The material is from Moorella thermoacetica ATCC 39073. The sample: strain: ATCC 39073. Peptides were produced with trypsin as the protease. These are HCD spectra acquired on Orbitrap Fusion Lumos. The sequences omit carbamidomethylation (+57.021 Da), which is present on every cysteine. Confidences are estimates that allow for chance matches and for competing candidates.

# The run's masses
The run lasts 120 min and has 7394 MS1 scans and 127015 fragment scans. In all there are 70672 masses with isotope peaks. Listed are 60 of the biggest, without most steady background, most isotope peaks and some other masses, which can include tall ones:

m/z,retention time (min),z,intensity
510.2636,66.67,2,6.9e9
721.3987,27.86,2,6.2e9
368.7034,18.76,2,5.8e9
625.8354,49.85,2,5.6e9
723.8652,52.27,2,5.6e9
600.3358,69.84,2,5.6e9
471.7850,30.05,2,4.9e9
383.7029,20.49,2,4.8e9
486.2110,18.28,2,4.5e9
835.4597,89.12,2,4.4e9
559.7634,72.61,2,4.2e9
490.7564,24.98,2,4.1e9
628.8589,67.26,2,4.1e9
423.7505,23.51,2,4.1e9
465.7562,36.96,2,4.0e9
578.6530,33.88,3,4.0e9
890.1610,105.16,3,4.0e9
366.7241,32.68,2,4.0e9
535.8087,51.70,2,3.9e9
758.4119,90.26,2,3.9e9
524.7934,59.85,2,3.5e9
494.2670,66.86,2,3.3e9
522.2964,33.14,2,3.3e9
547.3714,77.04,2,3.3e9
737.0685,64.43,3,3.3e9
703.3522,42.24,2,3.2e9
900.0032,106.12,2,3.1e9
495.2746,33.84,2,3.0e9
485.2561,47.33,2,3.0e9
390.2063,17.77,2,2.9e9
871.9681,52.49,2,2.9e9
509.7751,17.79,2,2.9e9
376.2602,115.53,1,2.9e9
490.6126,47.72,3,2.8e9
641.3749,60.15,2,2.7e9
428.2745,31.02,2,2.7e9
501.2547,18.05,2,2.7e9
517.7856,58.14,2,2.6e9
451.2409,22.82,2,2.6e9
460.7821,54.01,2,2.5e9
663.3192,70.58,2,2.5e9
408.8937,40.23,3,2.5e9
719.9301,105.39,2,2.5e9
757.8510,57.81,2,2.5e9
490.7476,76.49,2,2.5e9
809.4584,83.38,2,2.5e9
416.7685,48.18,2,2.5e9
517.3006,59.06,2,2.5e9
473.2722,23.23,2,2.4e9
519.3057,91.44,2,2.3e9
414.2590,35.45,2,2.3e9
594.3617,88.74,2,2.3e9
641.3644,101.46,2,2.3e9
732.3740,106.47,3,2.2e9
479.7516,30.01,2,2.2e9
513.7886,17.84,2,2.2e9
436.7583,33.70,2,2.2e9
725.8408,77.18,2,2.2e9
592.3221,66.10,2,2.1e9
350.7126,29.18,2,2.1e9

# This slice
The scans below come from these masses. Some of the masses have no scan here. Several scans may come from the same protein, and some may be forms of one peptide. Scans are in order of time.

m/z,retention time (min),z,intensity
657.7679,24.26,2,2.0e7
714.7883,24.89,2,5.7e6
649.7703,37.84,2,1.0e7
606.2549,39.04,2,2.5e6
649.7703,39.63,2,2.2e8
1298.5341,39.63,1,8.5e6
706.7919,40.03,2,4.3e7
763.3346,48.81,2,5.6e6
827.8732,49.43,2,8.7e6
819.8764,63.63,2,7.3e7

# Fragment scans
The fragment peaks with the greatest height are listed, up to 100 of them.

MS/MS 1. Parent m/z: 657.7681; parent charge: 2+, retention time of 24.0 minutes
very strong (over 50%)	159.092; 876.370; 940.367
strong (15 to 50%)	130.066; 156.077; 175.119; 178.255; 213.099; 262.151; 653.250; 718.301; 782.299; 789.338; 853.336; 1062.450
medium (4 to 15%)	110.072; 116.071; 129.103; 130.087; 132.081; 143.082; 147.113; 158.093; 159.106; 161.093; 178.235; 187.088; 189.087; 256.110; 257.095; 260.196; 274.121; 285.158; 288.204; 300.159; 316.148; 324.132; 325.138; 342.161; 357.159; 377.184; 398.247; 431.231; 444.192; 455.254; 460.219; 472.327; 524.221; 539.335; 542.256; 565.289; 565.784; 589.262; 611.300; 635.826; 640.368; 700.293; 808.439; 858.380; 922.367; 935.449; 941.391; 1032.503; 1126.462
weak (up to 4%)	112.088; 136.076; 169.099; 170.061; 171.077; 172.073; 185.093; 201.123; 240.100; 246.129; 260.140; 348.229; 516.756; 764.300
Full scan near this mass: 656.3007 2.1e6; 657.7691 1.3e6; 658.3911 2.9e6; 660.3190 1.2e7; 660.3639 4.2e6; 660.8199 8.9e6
Best match: STWSAEEM[+15.9949]DSR (99%)
Protein: Pyruvate:ferredoxin oxidoreductase (Moth_0064, Q2RMD6)
Assigned peaks:
ion	m/z
y1	175.119
y2	262.151
y5	653.250
y6	782.299
y7	853.336
y8	940.367
b2	189.087
y1-NH3	158.093
y5-CH4SO	589.262
y6-CH4SO	718.301
y7-CH4SO	789.338
y8-CH4SO	876.370
y8-H2O	922.367
y9-CH4SO	1062.450
b2-H2O	171.077
b3-H2O	357.159
b4-H2O	444.192
a2	161.093
WS-H2O internal	256.110
WS internal	274.121
immonium R-NH3	112.088
immonium W	159.092

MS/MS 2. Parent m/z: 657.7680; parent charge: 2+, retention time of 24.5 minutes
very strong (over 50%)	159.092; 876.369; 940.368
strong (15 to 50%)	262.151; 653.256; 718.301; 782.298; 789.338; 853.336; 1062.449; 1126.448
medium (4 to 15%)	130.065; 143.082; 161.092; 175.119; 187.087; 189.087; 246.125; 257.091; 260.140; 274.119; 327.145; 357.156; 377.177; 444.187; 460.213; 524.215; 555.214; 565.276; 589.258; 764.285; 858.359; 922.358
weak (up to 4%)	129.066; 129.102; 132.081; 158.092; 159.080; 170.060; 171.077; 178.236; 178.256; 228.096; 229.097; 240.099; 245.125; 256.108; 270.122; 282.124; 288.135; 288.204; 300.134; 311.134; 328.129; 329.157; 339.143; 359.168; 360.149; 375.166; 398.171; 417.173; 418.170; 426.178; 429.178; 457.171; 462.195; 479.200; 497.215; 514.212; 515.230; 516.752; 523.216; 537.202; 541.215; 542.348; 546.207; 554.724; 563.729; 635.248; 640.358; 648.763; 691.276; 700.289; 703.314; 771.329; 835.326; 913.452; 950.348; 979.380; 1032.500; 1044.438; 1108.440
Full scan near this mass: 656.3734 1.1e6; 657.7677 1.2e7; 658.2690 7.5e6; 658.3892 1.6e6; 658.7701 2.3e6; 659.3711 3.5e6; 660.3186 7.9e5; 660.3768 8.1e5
The same precursor as scan 1 and at about the same time. The peaks in common include that scan's b2, y1, y2, y5, y6, y7 and y8.
Best match: STWSAEEM[+15.9949]DSR (99%)
Protein: Pyruvate:ferredoxin oxidoreductase (Moth_0064, Q2RMD6)
Assigned peaks:
ion	m/z
y1	175.119
y2	262.151
y3	377.177
y4	524.215
y5	653.256
y6	782.298
y7	853.336
y8	940.368
y9	1126.448
y9 2+	563.729
b2	189.087
b3	375.166
b4	462.195
y1-NH3	158.092
y2-NH3	245.125
y3-H2O	359.168
y3-NH3	360.149
y4-CH4SO	460.213
y5-CH4SO	589.258
y5-H2O	635.248
y6-CH4SO	718.301
y6-H2O	764.285
y7-CH4SO	789.338
y7-H2O	835.326
y7-H2O 2+	418.170
y8-CH4SO	876.369
y8-H2O	922.358
y9-CH4SO	1062.449
y9-H2O	1108.440
y9-H2O 2+	554.724
y9-NH3 2+	555.214
b2-H2O	171.077
b3-H2O	357.156
b4-H2O	444.187
b5-H2O	515.230
a2	161.092
parent-H2O 2+	648.763
WS-CO internal	246.125
WS-H2O internal	256.108
TW-CO internal	260.140
TW-H2O internal	270.122
WS internal	274.119
TW internal	288.135
immonium W	159.092

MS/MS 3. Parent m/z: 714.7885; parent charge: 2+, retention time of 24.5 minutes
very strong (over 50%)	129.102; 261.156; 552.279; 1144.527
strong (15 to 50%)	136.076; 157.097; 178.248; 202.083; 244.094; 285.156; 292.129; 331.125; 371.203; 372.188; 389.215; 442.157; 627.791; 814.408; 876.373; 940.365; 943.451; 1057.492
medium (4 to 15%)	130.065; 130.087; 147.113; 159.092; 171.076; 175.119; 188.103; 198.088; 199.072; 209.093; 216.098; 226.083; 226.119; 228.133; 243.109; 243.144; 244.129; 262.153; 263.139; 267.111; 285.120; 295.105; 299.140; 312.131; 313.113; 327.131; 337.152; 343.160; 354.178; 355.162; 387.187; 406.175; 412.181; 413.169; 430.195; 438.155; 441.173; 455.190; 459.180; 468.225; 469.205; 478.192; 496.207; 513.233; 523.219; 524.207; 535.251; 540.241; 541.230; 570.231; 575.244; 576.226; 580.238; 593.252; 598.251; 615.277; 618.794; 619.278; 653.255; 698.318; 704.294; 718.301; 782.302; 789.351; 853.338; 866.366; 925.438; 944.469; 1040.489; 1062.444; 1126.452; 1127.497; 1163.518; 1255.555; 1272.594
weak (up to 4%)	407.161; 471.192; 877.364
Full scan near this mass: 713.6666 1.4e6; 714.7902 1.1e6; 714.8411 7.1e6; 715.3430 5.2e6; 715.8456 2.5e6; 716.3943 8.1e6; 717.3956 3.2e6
Against scan 1, the neutral mass is about 114.04 Da heavier. The peaks in common include scan 1's y1, y2, y5, y6, y7 and y8.
Best match: NSTWSAEEM[+15.9949]DSR (90%)
Protein: Pyruvate:ferredoxin oxidoreductase (Moth_0064, Q2RMD6)
Assigned peaks:
ion	m/z
y1	175.119
y2	262.153
y5	653.255
y6	782.302
y7	853.338
y8	940.365
y9	1126.452
b2	202.083
y6-CH4SO	718.301
y8-CH4SO	876.373
b3-H2O	285.120
immonium W	159.092

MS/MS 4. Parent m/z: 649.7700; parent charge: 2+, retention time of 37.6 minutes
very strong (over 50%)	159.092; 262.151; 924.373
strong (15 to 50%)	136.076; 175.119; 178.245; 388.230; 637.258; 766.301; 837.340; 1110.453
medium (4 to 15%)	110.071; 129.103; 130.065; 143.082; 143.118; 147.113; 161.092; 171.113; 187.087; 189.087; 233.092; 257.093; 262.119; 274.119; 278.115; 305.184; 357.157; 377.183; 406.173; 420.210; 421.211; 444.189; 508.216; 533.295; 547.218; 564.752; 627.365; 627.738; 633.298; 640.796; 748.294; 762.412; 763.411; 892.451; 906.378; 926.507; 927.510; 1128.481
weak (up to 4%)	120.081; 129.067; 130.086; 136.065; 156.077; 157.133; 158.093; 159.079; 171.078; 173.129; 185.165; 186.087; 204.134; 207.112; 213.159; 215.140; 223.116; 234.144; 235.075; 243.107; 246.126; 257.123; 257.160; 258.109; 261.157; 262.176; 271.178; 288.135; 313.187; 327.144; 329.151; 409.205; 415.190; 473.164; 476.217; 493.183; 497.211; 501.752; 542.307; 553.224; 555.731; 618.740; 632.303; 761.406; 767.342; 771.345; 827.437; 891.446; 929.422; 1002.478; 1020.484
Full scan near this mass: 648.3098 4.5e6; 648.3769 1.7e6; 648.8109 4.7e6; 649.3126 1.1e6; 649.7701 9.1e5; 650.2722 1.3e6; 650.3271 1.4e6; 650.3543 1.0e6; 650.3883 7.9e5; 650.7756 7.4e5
Relative to scan 2, the neutral mass is about 16.00 Da lighter. The peaks in common include scan 2's b2, y1 and y2. Moved by the same mass: scan 2's y4 to 508.216, y5 to 637.258, y6 to 766.301, y7 to 837.340, y8 to 924.373.
Best match: STWSAEEMDSR (99%)
Protein: Pyruvate:ferredoxin oxidoreductase (Moth_0064, Q2RMD6)
Assigned peaks:
ion	m/z
y1	175.119
y2	262.151
y4	508.216
y5	637.258
y6	766.301
y7	837.340
y8	924.373
y9	1110.453
y9 2+	555.731
b2	189.087
y1-NH3	158.093
y6-H2O	748.294
y9-NH3 2+	547.218
b2-H2O	171.078
b3-H2O	357.157
b4-H2O	444.189
a2	161.092
WS internal	274.119
TW internal	288.135
immonium W	159.092

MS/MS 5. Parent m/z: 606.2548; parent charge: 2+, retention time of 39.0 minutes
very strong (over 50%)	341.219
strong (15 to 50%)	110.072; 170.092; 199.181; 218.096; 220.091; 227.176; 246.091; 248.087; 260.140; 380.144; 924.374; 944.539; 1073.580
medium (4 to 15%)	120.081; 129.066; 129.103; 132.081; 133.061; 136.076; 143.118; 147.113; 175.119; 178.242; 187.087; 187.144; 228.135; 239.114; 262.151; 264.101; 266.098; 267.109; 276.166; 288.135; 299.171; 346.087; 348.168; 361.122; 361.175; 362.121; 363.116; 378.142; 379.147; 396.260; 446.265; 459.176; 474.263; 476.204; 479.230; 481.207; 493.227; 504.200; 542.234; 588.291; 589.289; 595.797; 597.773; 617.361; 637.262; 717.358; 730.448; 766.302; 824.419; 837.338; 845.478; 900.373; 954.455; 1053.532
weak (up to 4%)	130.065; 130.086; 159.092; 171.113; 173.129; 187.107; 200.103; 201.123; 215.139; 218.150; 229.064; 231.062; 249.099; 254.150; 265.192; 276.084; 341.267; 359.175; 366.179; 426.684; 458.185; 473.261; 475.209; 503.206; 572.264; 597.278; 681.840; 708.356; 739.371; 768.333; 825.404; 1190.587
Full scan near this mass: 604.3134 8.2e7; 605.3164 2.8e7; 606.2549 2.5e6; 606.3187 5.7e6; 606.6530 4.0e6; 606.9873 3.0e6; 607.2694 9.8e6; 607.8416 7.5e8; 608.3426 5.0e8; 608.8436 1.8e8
Relative to scan 4, the neutral mass is about 87.03 Da lighter. Shared peaks include scan 4's y1, y2, y5, y6, y7 and y8.
Best match: TWSAEEMDSR (85%) or anything else (15%)
Protein: Pyruvate:ferredoxin oxidoreductase (Moth_0064, Q2RMD6)
Assigned peaks:
ion	m/z
y1	175.119
y2	262.151
y5	637.262
y6	766.302
y7	837.338
y8	924.374
b2	288.135
a2	260.140
immonium W	159.092

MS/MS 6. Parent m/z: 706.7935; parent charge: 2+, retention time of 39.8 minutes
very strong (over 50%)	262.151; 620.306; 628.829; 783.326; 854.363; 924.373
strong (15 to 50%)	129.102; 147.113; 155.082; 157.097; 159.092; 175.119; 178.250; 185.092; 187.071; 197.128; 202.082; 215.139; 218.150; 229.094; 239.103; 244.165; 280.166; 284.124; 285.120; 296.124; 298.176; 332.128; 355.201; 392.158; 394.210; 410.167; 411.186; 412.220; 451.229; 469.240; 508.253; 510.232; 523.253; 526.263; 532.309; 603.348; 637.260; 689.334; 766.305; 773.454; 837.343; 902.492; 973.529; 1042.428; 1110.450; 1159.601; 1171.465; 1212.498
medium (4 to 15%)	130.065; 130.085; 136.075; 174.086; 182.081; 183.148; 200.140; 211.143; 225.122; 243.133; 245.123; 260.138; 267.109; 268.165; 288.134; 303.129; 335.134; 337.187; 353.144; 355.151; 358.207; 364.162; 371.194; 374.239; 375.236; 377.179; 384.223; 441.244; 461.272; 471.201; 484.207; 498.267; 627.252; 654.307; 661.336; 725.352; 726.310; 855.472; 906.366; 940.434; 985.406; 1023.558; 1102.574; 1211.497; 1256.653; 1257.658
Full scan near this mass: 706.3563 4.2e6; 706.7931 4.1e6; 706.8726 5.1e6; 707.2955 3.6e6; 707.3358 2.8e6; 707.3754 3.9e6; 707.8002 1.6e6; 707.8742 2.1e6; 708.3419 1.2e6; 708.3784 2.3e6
Against scan 3, this peptide measures about 15.99 Da lighter. Recurring here: that scan's b2, y1 and y2. Moved by the same mass: that scan's y5 to 637.260, y6 to 766.305, y7 to 837.343, y8 to 924.373, y9 to 1110.450.
Best match: NSTWSAEEMDSR (99%)
Protein: Pyruvate:ferredoxin oxidoreductase (Moth_0064, Q2RMD6)
Assigned peaks:
ion	m/z
y1	175.119
y2	262.151
y3	377.179
y5	637.260
y6	766.305
y7	837.343
y8	924.373
y9	1110.450
y10	1211.497
b2	202.082
b3	303.129
y2-NH3	245.123
y7-H2O 2+	410.167
y8-H2O	906.366
b3-H2O	285.120
b4-H2O	471.201
a2	174.086
immonium W	159.092
y10 isotope	1212.498

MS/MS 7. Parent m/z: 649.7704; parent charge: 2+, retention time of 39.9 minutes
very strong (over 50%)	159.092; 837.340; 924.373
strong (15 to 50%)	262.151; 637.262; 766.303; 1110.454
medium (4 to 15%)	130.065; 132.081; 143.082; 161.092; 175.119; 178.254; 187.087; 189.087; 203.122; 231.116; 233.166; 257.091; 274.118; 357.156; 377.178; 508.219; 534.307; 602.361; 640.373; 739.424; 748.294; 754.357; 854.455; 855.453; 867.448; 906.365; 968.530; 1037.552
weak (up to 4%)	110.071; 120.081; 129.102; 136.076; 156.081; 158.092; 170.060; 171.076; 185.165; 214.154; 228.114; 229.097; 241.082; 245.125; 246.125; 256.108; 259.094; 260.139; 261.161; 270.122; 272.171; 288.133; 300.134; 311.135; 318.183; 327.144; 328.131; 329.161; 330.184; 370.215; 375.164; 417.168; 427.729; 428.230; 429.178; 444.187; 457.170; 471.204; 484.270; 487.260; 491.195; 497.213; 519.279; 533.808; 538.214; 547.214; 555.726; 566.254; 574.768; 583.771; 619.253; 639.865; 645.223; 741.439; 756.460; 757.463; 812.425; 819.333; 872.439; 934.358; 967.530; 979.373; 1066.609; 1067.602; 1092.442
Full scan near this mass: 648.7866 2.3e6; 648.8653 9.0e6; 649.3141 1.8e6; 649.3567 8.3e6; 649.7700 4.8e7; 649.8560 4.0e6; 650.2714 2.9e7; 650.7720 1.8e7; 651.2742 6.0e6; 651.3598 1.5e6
The same precursor as scan 4, but 2 min later. The peaks in common include that scan's y2, y4, y5, y6, y7, y8, y9 and y9 2+.
Best match: STWSAEEMDSR (99%)
Protein: Pyruvate:ferredoxin oxidoreductase (Moth_0064, Q2RMD6)
Assigned peaks:
ion	m/z
y1	175.119
y2	262.151
y3	377.178
y4	508.219
y5	637.262
y6	766.303
y7	837.340
y8	924.373
y9	1110.454
y9 2+	555.726
b2	189.087
b3	375.164
y1-NH3	158.092
y2-NH3	245.125
y4-NH3	491.195
y5-H2O	619.253
y6-H2O	748.294
y7-H2O	819.333
y8-H2O	906.365
y9-H2O	1092.442
y9-NH3 2+	547.214
b2-H2O	171.076
b3-H2O	357.156
b4-H2O	444.187
a2	161.092
EE-H2O internal	241.082
WS-CO internal	246.125
WS-H2O internal	256.108
EE internal	259.094
TW-CO internal	260.139
TW-H2O internal	270.122
WS internal	274.118
TW internal	288.133
immonium W	159.092

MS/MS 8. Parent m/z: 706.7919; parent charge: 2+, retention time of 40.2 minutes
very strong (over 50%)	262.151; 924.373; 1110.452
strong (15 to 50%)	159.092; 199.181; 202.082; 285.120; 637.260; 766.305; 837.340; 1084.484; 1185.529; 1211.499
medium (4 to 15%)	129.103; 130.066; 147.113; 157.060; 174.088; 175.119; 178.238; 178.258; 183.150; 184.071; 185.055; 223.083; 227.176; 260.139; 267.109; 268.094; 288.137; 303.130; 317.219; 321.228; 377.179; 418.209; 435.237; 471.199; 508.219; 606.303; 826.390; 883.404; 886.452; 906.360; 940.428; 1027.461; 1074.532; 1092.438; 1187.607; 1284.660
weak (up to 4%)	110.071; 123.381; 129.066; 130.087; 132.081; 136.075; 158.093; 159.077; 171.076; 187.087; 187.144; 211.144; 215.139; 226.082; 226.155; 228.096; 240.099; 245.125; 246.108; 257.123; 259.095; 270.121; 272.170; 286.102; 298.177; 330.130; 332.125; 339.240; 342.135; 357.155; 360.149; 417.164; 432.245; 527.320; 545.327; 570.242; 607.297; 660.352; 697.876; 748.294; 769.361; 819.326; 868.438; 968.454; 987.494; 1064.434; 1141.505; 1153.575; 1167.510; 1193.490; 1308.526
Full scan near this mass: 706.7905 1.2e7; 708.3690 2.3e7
Same precursor as scan 6 and at about the same time. Recurring here: that scan's y2, y3, y5, y6, y7, y8, y9 and y10.
Best match: NSTWSAEEMDSR (99%)
Protein: Pyruvate:ferredoxin oxidoreductase (Moth_0064, Q2RMD6)
Assigned peaks:
ion	m/z
y1	175.119
y2	262.151
y3	377.179
y4	508.219
y5	637.260
y6	766.305
y7	837.340
y8	924.373
y9	1110.452
y10	1211.499
b2	202.082
b3	303.130
y1-NH3	158.093
y2-NH3	245.125
y3-NH3	360.149
y6-H2O	748.294
y7-H2O	819.326
y8-H2O	906.360
y9-H2O	1092.438
y10-H2O	1193.490
b2-H2O	184.071
b2-NH3	185.055
b3-H2O	285.120
b3-NH3	286.102
b4-H2O	471.199
a2	174.088
SA internal	159.077
EE internal	259.095
AEE internal	330.130
SAEE internal	417.164
immonium W	159.092

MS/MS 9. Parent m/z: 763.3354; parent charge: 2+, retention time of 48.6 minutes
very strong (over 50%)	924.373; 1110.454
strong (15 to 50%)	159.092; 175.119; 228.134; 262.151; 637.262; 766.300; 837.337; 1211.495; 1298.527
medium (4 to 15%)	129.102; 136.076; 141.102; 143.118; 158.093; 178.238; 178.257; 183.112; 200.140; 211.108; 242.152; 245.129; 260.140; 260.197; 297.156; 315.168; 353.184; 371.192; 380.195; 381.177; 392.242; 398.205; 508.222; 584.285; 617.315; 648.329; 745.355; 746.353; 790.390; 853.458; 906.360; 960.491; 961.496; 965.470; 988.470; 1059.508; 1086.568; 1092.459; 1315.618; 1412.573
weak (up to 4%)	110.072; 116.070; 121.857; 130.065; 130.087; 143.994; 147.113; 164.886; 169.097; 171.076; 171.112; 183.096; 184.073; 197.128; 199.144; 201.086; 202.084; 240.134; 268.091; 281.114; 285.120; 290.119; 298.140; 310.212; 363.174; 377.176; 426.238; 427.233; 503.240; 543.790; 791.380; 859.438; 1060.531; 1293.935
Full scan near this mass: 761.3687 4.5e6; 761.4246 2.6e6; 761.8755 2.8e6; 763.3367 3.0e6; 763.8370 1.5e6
Against scan 6, this peptide measures about 113.08 Da heavier. Shared peaks include that scan's y2, y3, y5, y6, y7, y8, y9 and y10. Shifted by that mass: scan 6's b2 to 315.168 (b3 here).
Best match: LNSTWSAEEMDSR (99%)
Protein: Pyruvate:ferredoxin oxidoreductase (Moth_0064, Q2RMD6)
Assigned peaks:
ion	m/z
y1	175.119
y2	262.151
y3	377.176
y4	508.222
y5	637.262
y6	766.300
y7	837.337
y8	924.373
y9	1110.454
y10	1211.495
y11	1298.527
y12	1412.573
b2	228.134
b3	315.168
y1-NH3	158.093
y2-NH3	245.129
y8-H2O	906.360
y9-H2O	1092.459
b2-NH3	211.108
b3-H2O	297.156
b3-NH3	298.140
b4-H2O	398.205
b5-H2O	584.285
a2	200.140
NS-H2O internal	184.073
AE internal	201.086
NS internal	202.084
immonium W	159.092

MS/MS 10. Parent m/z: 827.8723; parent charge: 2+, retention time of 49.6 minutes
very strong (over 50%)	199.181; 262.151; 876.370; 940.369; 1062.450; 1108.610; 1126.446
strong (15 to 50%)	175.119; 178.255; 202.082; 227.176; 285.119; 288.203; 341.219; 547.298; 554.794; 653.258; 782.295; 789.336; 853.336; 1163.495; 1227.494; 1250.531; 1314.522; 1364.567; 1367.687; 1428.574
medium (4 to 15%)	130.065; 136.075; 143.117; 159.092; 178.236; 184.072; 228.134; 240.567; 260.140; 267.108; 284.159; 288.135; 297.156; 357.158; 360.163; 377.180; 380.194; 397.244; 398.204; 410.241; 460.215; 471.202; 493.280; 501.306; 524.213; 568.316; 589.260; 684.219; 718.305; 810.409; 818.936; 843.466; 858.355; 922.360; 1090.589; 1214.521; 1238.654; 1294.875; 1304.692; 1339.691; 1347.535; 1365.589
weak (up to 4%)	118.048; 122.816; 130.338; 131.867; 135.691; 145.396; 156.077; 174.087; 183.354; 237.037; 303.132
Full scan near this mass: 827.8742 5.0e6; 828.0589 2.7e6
Compared with scan 3, this peptide measures about 226.17 Da heavier. Recurring here: scan 3's y1, y2, y5, y6, y7, y8 and y9.
Best match: LLNSTWSAEEM[+15.9949]DSR (99%)
Protein: Pyruvate:ferredoxin oxidoreductase (Moth_0064, Q2RMD6)
Assigned peaks:
ion	m/z
y1	175.119
y2	262.151
y3	377.180
y4	524.213
y5	653.258
y6	782.295
y7	853.336
y8	940.369
y9	1126.446
y10	1227.494
y11	1314.522
y12	1428.574
b2	227.176
b3	341.219
y4-CH4SO	460.215
y5-CH4SO	589.260
y6-CH4SO	718.305
y7-CH4SO	789.336
y8-CH4SO	876.370
y8-H2O	922.360
y9-CH4SO	1062.450
y10-CH4SO	1163.495
y11-CH4SO	1250.531
y12-CH4SO	1364.567
b4-H2O	410.241
a2	199.181
NS-CO internal	174.087
NS-H2O internal	184.072
NS internal	202.082
LN internal	228.134
TW-CO internal	260.140
NST-H2O internal	285.119
TW internal	288.135
NST internal	303.132
immonium W	159.092

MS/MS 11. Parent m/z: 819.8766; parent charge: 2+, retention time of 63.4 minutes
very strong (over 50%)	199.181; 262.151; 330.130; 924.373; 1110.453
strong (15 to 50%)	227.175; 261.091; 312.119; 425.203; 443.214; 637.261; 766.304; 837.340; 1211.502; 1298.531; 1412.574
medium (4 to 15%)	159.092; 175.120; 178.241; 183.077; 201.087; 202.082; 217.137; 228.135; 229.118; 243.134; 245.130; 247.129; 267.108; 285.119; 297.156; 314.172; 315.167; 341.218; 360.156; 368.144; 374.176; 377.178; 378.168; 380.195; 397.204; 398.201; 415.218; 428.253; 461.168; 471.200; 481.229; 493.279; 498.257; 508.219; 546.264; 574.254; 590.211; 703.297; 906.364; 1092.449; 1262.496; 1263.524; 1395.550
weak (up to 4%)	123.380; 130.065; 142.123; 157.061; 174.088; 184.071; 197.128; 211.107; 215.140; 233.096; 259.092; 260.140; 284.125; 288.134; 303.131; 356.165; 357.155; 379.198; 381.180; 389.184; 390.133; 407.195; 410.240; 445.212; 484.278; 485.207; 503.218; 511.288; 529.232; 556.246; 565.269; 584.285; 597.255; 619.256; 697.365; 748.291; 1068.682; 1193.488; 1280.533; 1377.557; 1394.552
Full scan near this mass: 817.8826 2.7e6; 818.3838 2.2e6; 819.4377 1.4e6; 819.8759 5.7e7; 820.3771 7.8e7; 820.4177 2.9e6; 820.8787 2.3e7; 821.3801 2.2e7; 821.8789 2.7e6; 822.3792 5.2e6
Compared with scan 10, the neutral mass is about 15.99 Da lighter. Shared peaks include scan 10's b2, b3, y1, y2 and y3. Moved by the same mass: that scan's y4 to 508.219, y5 to 637.261, y6 to 766.304, y7 to 837.340, y8 to 924.373.
Best match: LLNSTWSAEEMDSR (99%)
Protein: Pyruvate:ferredoxin oxidoreductase (Moth_0064, Q2RMD6)
Assigned peaks:
ion	m/z
y1	175.120
y2	262.151
y3	377.178
y4	508.219
y5	637.261
y6	766.304
y7	837.340
y8	924.373
y9	1110.453
y10	1211.502
y11	1298.531
y12	1412.574
b2	227.175
b3	341.218
b4	428.253
y5-H2O	619.256
y6-H2O	748.291
y8-H2O	906.364
y9-H2O	1092.449
y10-H2O	1193.488
y11-H2O	1280.533
y12-H2O	1394.552
y12-NH3	1395.550
b4-H2O	410.240
b5-H2O	511.288
b6-H2O	697.365
a2	199.181
NS-CO internal	174.088
AE-H2O internal	183.077
NS-H2O internal	184.071
AE internal	201.087
NS internal	202.082
LN internal	228.135
EM-CO internal	233.096
EE internal	259.092
TW-CO internal	260.140
EM internal	261.091
NST-H2O internal	285.119
TW internal	288.134
LNS-H2O internal	297.156
NST internal	303.131
AEE-H2O internal	312.119
LNS internal	315.167
AEE internal	330.130
EEM internal	390.133
AEEM internal	461.168
immonium W	159.092

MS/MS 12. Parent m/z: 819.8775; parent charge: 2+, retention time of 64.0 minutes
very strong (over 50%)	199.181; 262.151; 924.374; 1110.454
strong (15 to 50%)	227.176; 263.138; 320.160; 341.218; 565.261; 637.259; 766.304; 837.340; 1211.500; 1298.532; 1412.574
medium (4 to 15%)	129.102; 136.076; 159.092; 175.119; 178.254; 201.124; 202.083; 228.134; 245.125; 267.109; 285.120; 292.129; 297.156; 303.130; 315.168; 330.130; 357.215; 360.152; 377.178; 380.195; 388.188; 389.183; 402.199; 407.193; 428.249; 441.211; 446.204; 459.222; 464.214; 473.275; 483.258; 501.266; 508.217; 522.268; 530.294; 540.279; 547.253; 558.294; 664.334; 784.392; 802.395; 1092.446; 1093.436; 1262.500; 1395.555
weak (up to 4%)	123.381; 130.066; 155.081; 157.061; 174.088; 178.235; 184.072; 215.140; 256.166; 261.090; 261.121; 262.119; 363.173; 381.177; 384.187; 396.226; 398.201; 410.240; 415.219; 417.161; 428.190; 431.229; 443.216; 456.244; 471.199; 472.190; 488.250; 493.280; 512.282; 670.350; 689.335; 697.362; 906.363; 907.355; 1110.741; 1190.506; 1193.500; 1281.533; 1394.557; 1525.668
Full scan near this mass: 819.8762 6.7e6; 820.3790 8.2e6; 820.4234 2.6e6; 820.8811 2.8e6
Same precursor as scan 11. The peaks in common include that scan's y5, y6, y7, y8, y9, y10, y11 and y12.
Best match: LLNSTWSAEEMDSR (99%)
Protein: Pyruvate:ferredoxin oxidoreductase (Moth_0064, Q2RMD6)
Assigned peaks:
ion	m/z
y1	175.119
y2	262.151
y3	377.178
y4	508.217
y5	637.259
y6	766.304
y7	837.340
y8	924.374
y9	1110.454
y10	1211.500
y11	1298.532
y12	1412.574
y13	1525.668
b2	227.176
b3	341.218
b4	428.249
y2-NH3	245.125
y3-NH3	360.152
y8-H2O	906.363
y8-NH3	907.355
y9-H2O	1092.446
y9-NH3	1093.436
y10-H2O	1193.500
y12-H2O	1394.557
y12-NH3	1395.555
b4-H2O	410.240
b6-H2O	697.362
b7-H2O	784.392
a2	199.181
NS-CO internal	174.088
NS-H2O internal	184.072
NS internal	202.083
LN internal	228.134
EM internal	261.090
NST-H2O internal	285.120
LNS-H2O internal	297.156
NST internal	303.130
LNS internal	315.168
AEE internal	330.130
SAEE internal	417.161
TWSA internal	446.204
immonium W	159.092

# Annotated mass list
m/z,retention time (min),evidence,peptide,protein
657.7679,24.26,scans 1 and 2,STWSAEEM[+15.9949]DSR,Moth_0064
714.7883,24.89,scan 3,NSTWSAEEM[+15.9949]DSR,Moth_0064
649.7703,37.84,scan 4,STWSAEEMDSR,Moth_0064
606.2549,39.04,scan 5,TWSAEEMDSR,Moth_0064
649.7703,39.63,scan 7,STWSAEEMDSR,Moth_0064
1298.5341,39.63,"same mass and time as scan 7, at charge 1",STWSAEEMDSR,Moth_0064
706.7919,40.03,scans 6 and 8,NSTWSAEEMDSR,Moth_0064
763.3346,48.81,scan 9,LNSTWSAEEMDSR,Moth_0064
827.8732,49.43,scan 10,LLNSTWSAEEM[+15.9949]DSR,Moth_0064
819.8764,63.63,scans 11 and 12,LLNSTWSAEEMDSR,Moth_0064

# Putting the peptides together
- Scans 1, 2, 3, 4, 5, 6, 7, 8, 9, 10, 11 and 12: 5 peptides of Pyruvate:ferredoxin oxidoreductase (Moth_0064, Q2RMD6). These scans cover residues 508-521 of its 1171 residues.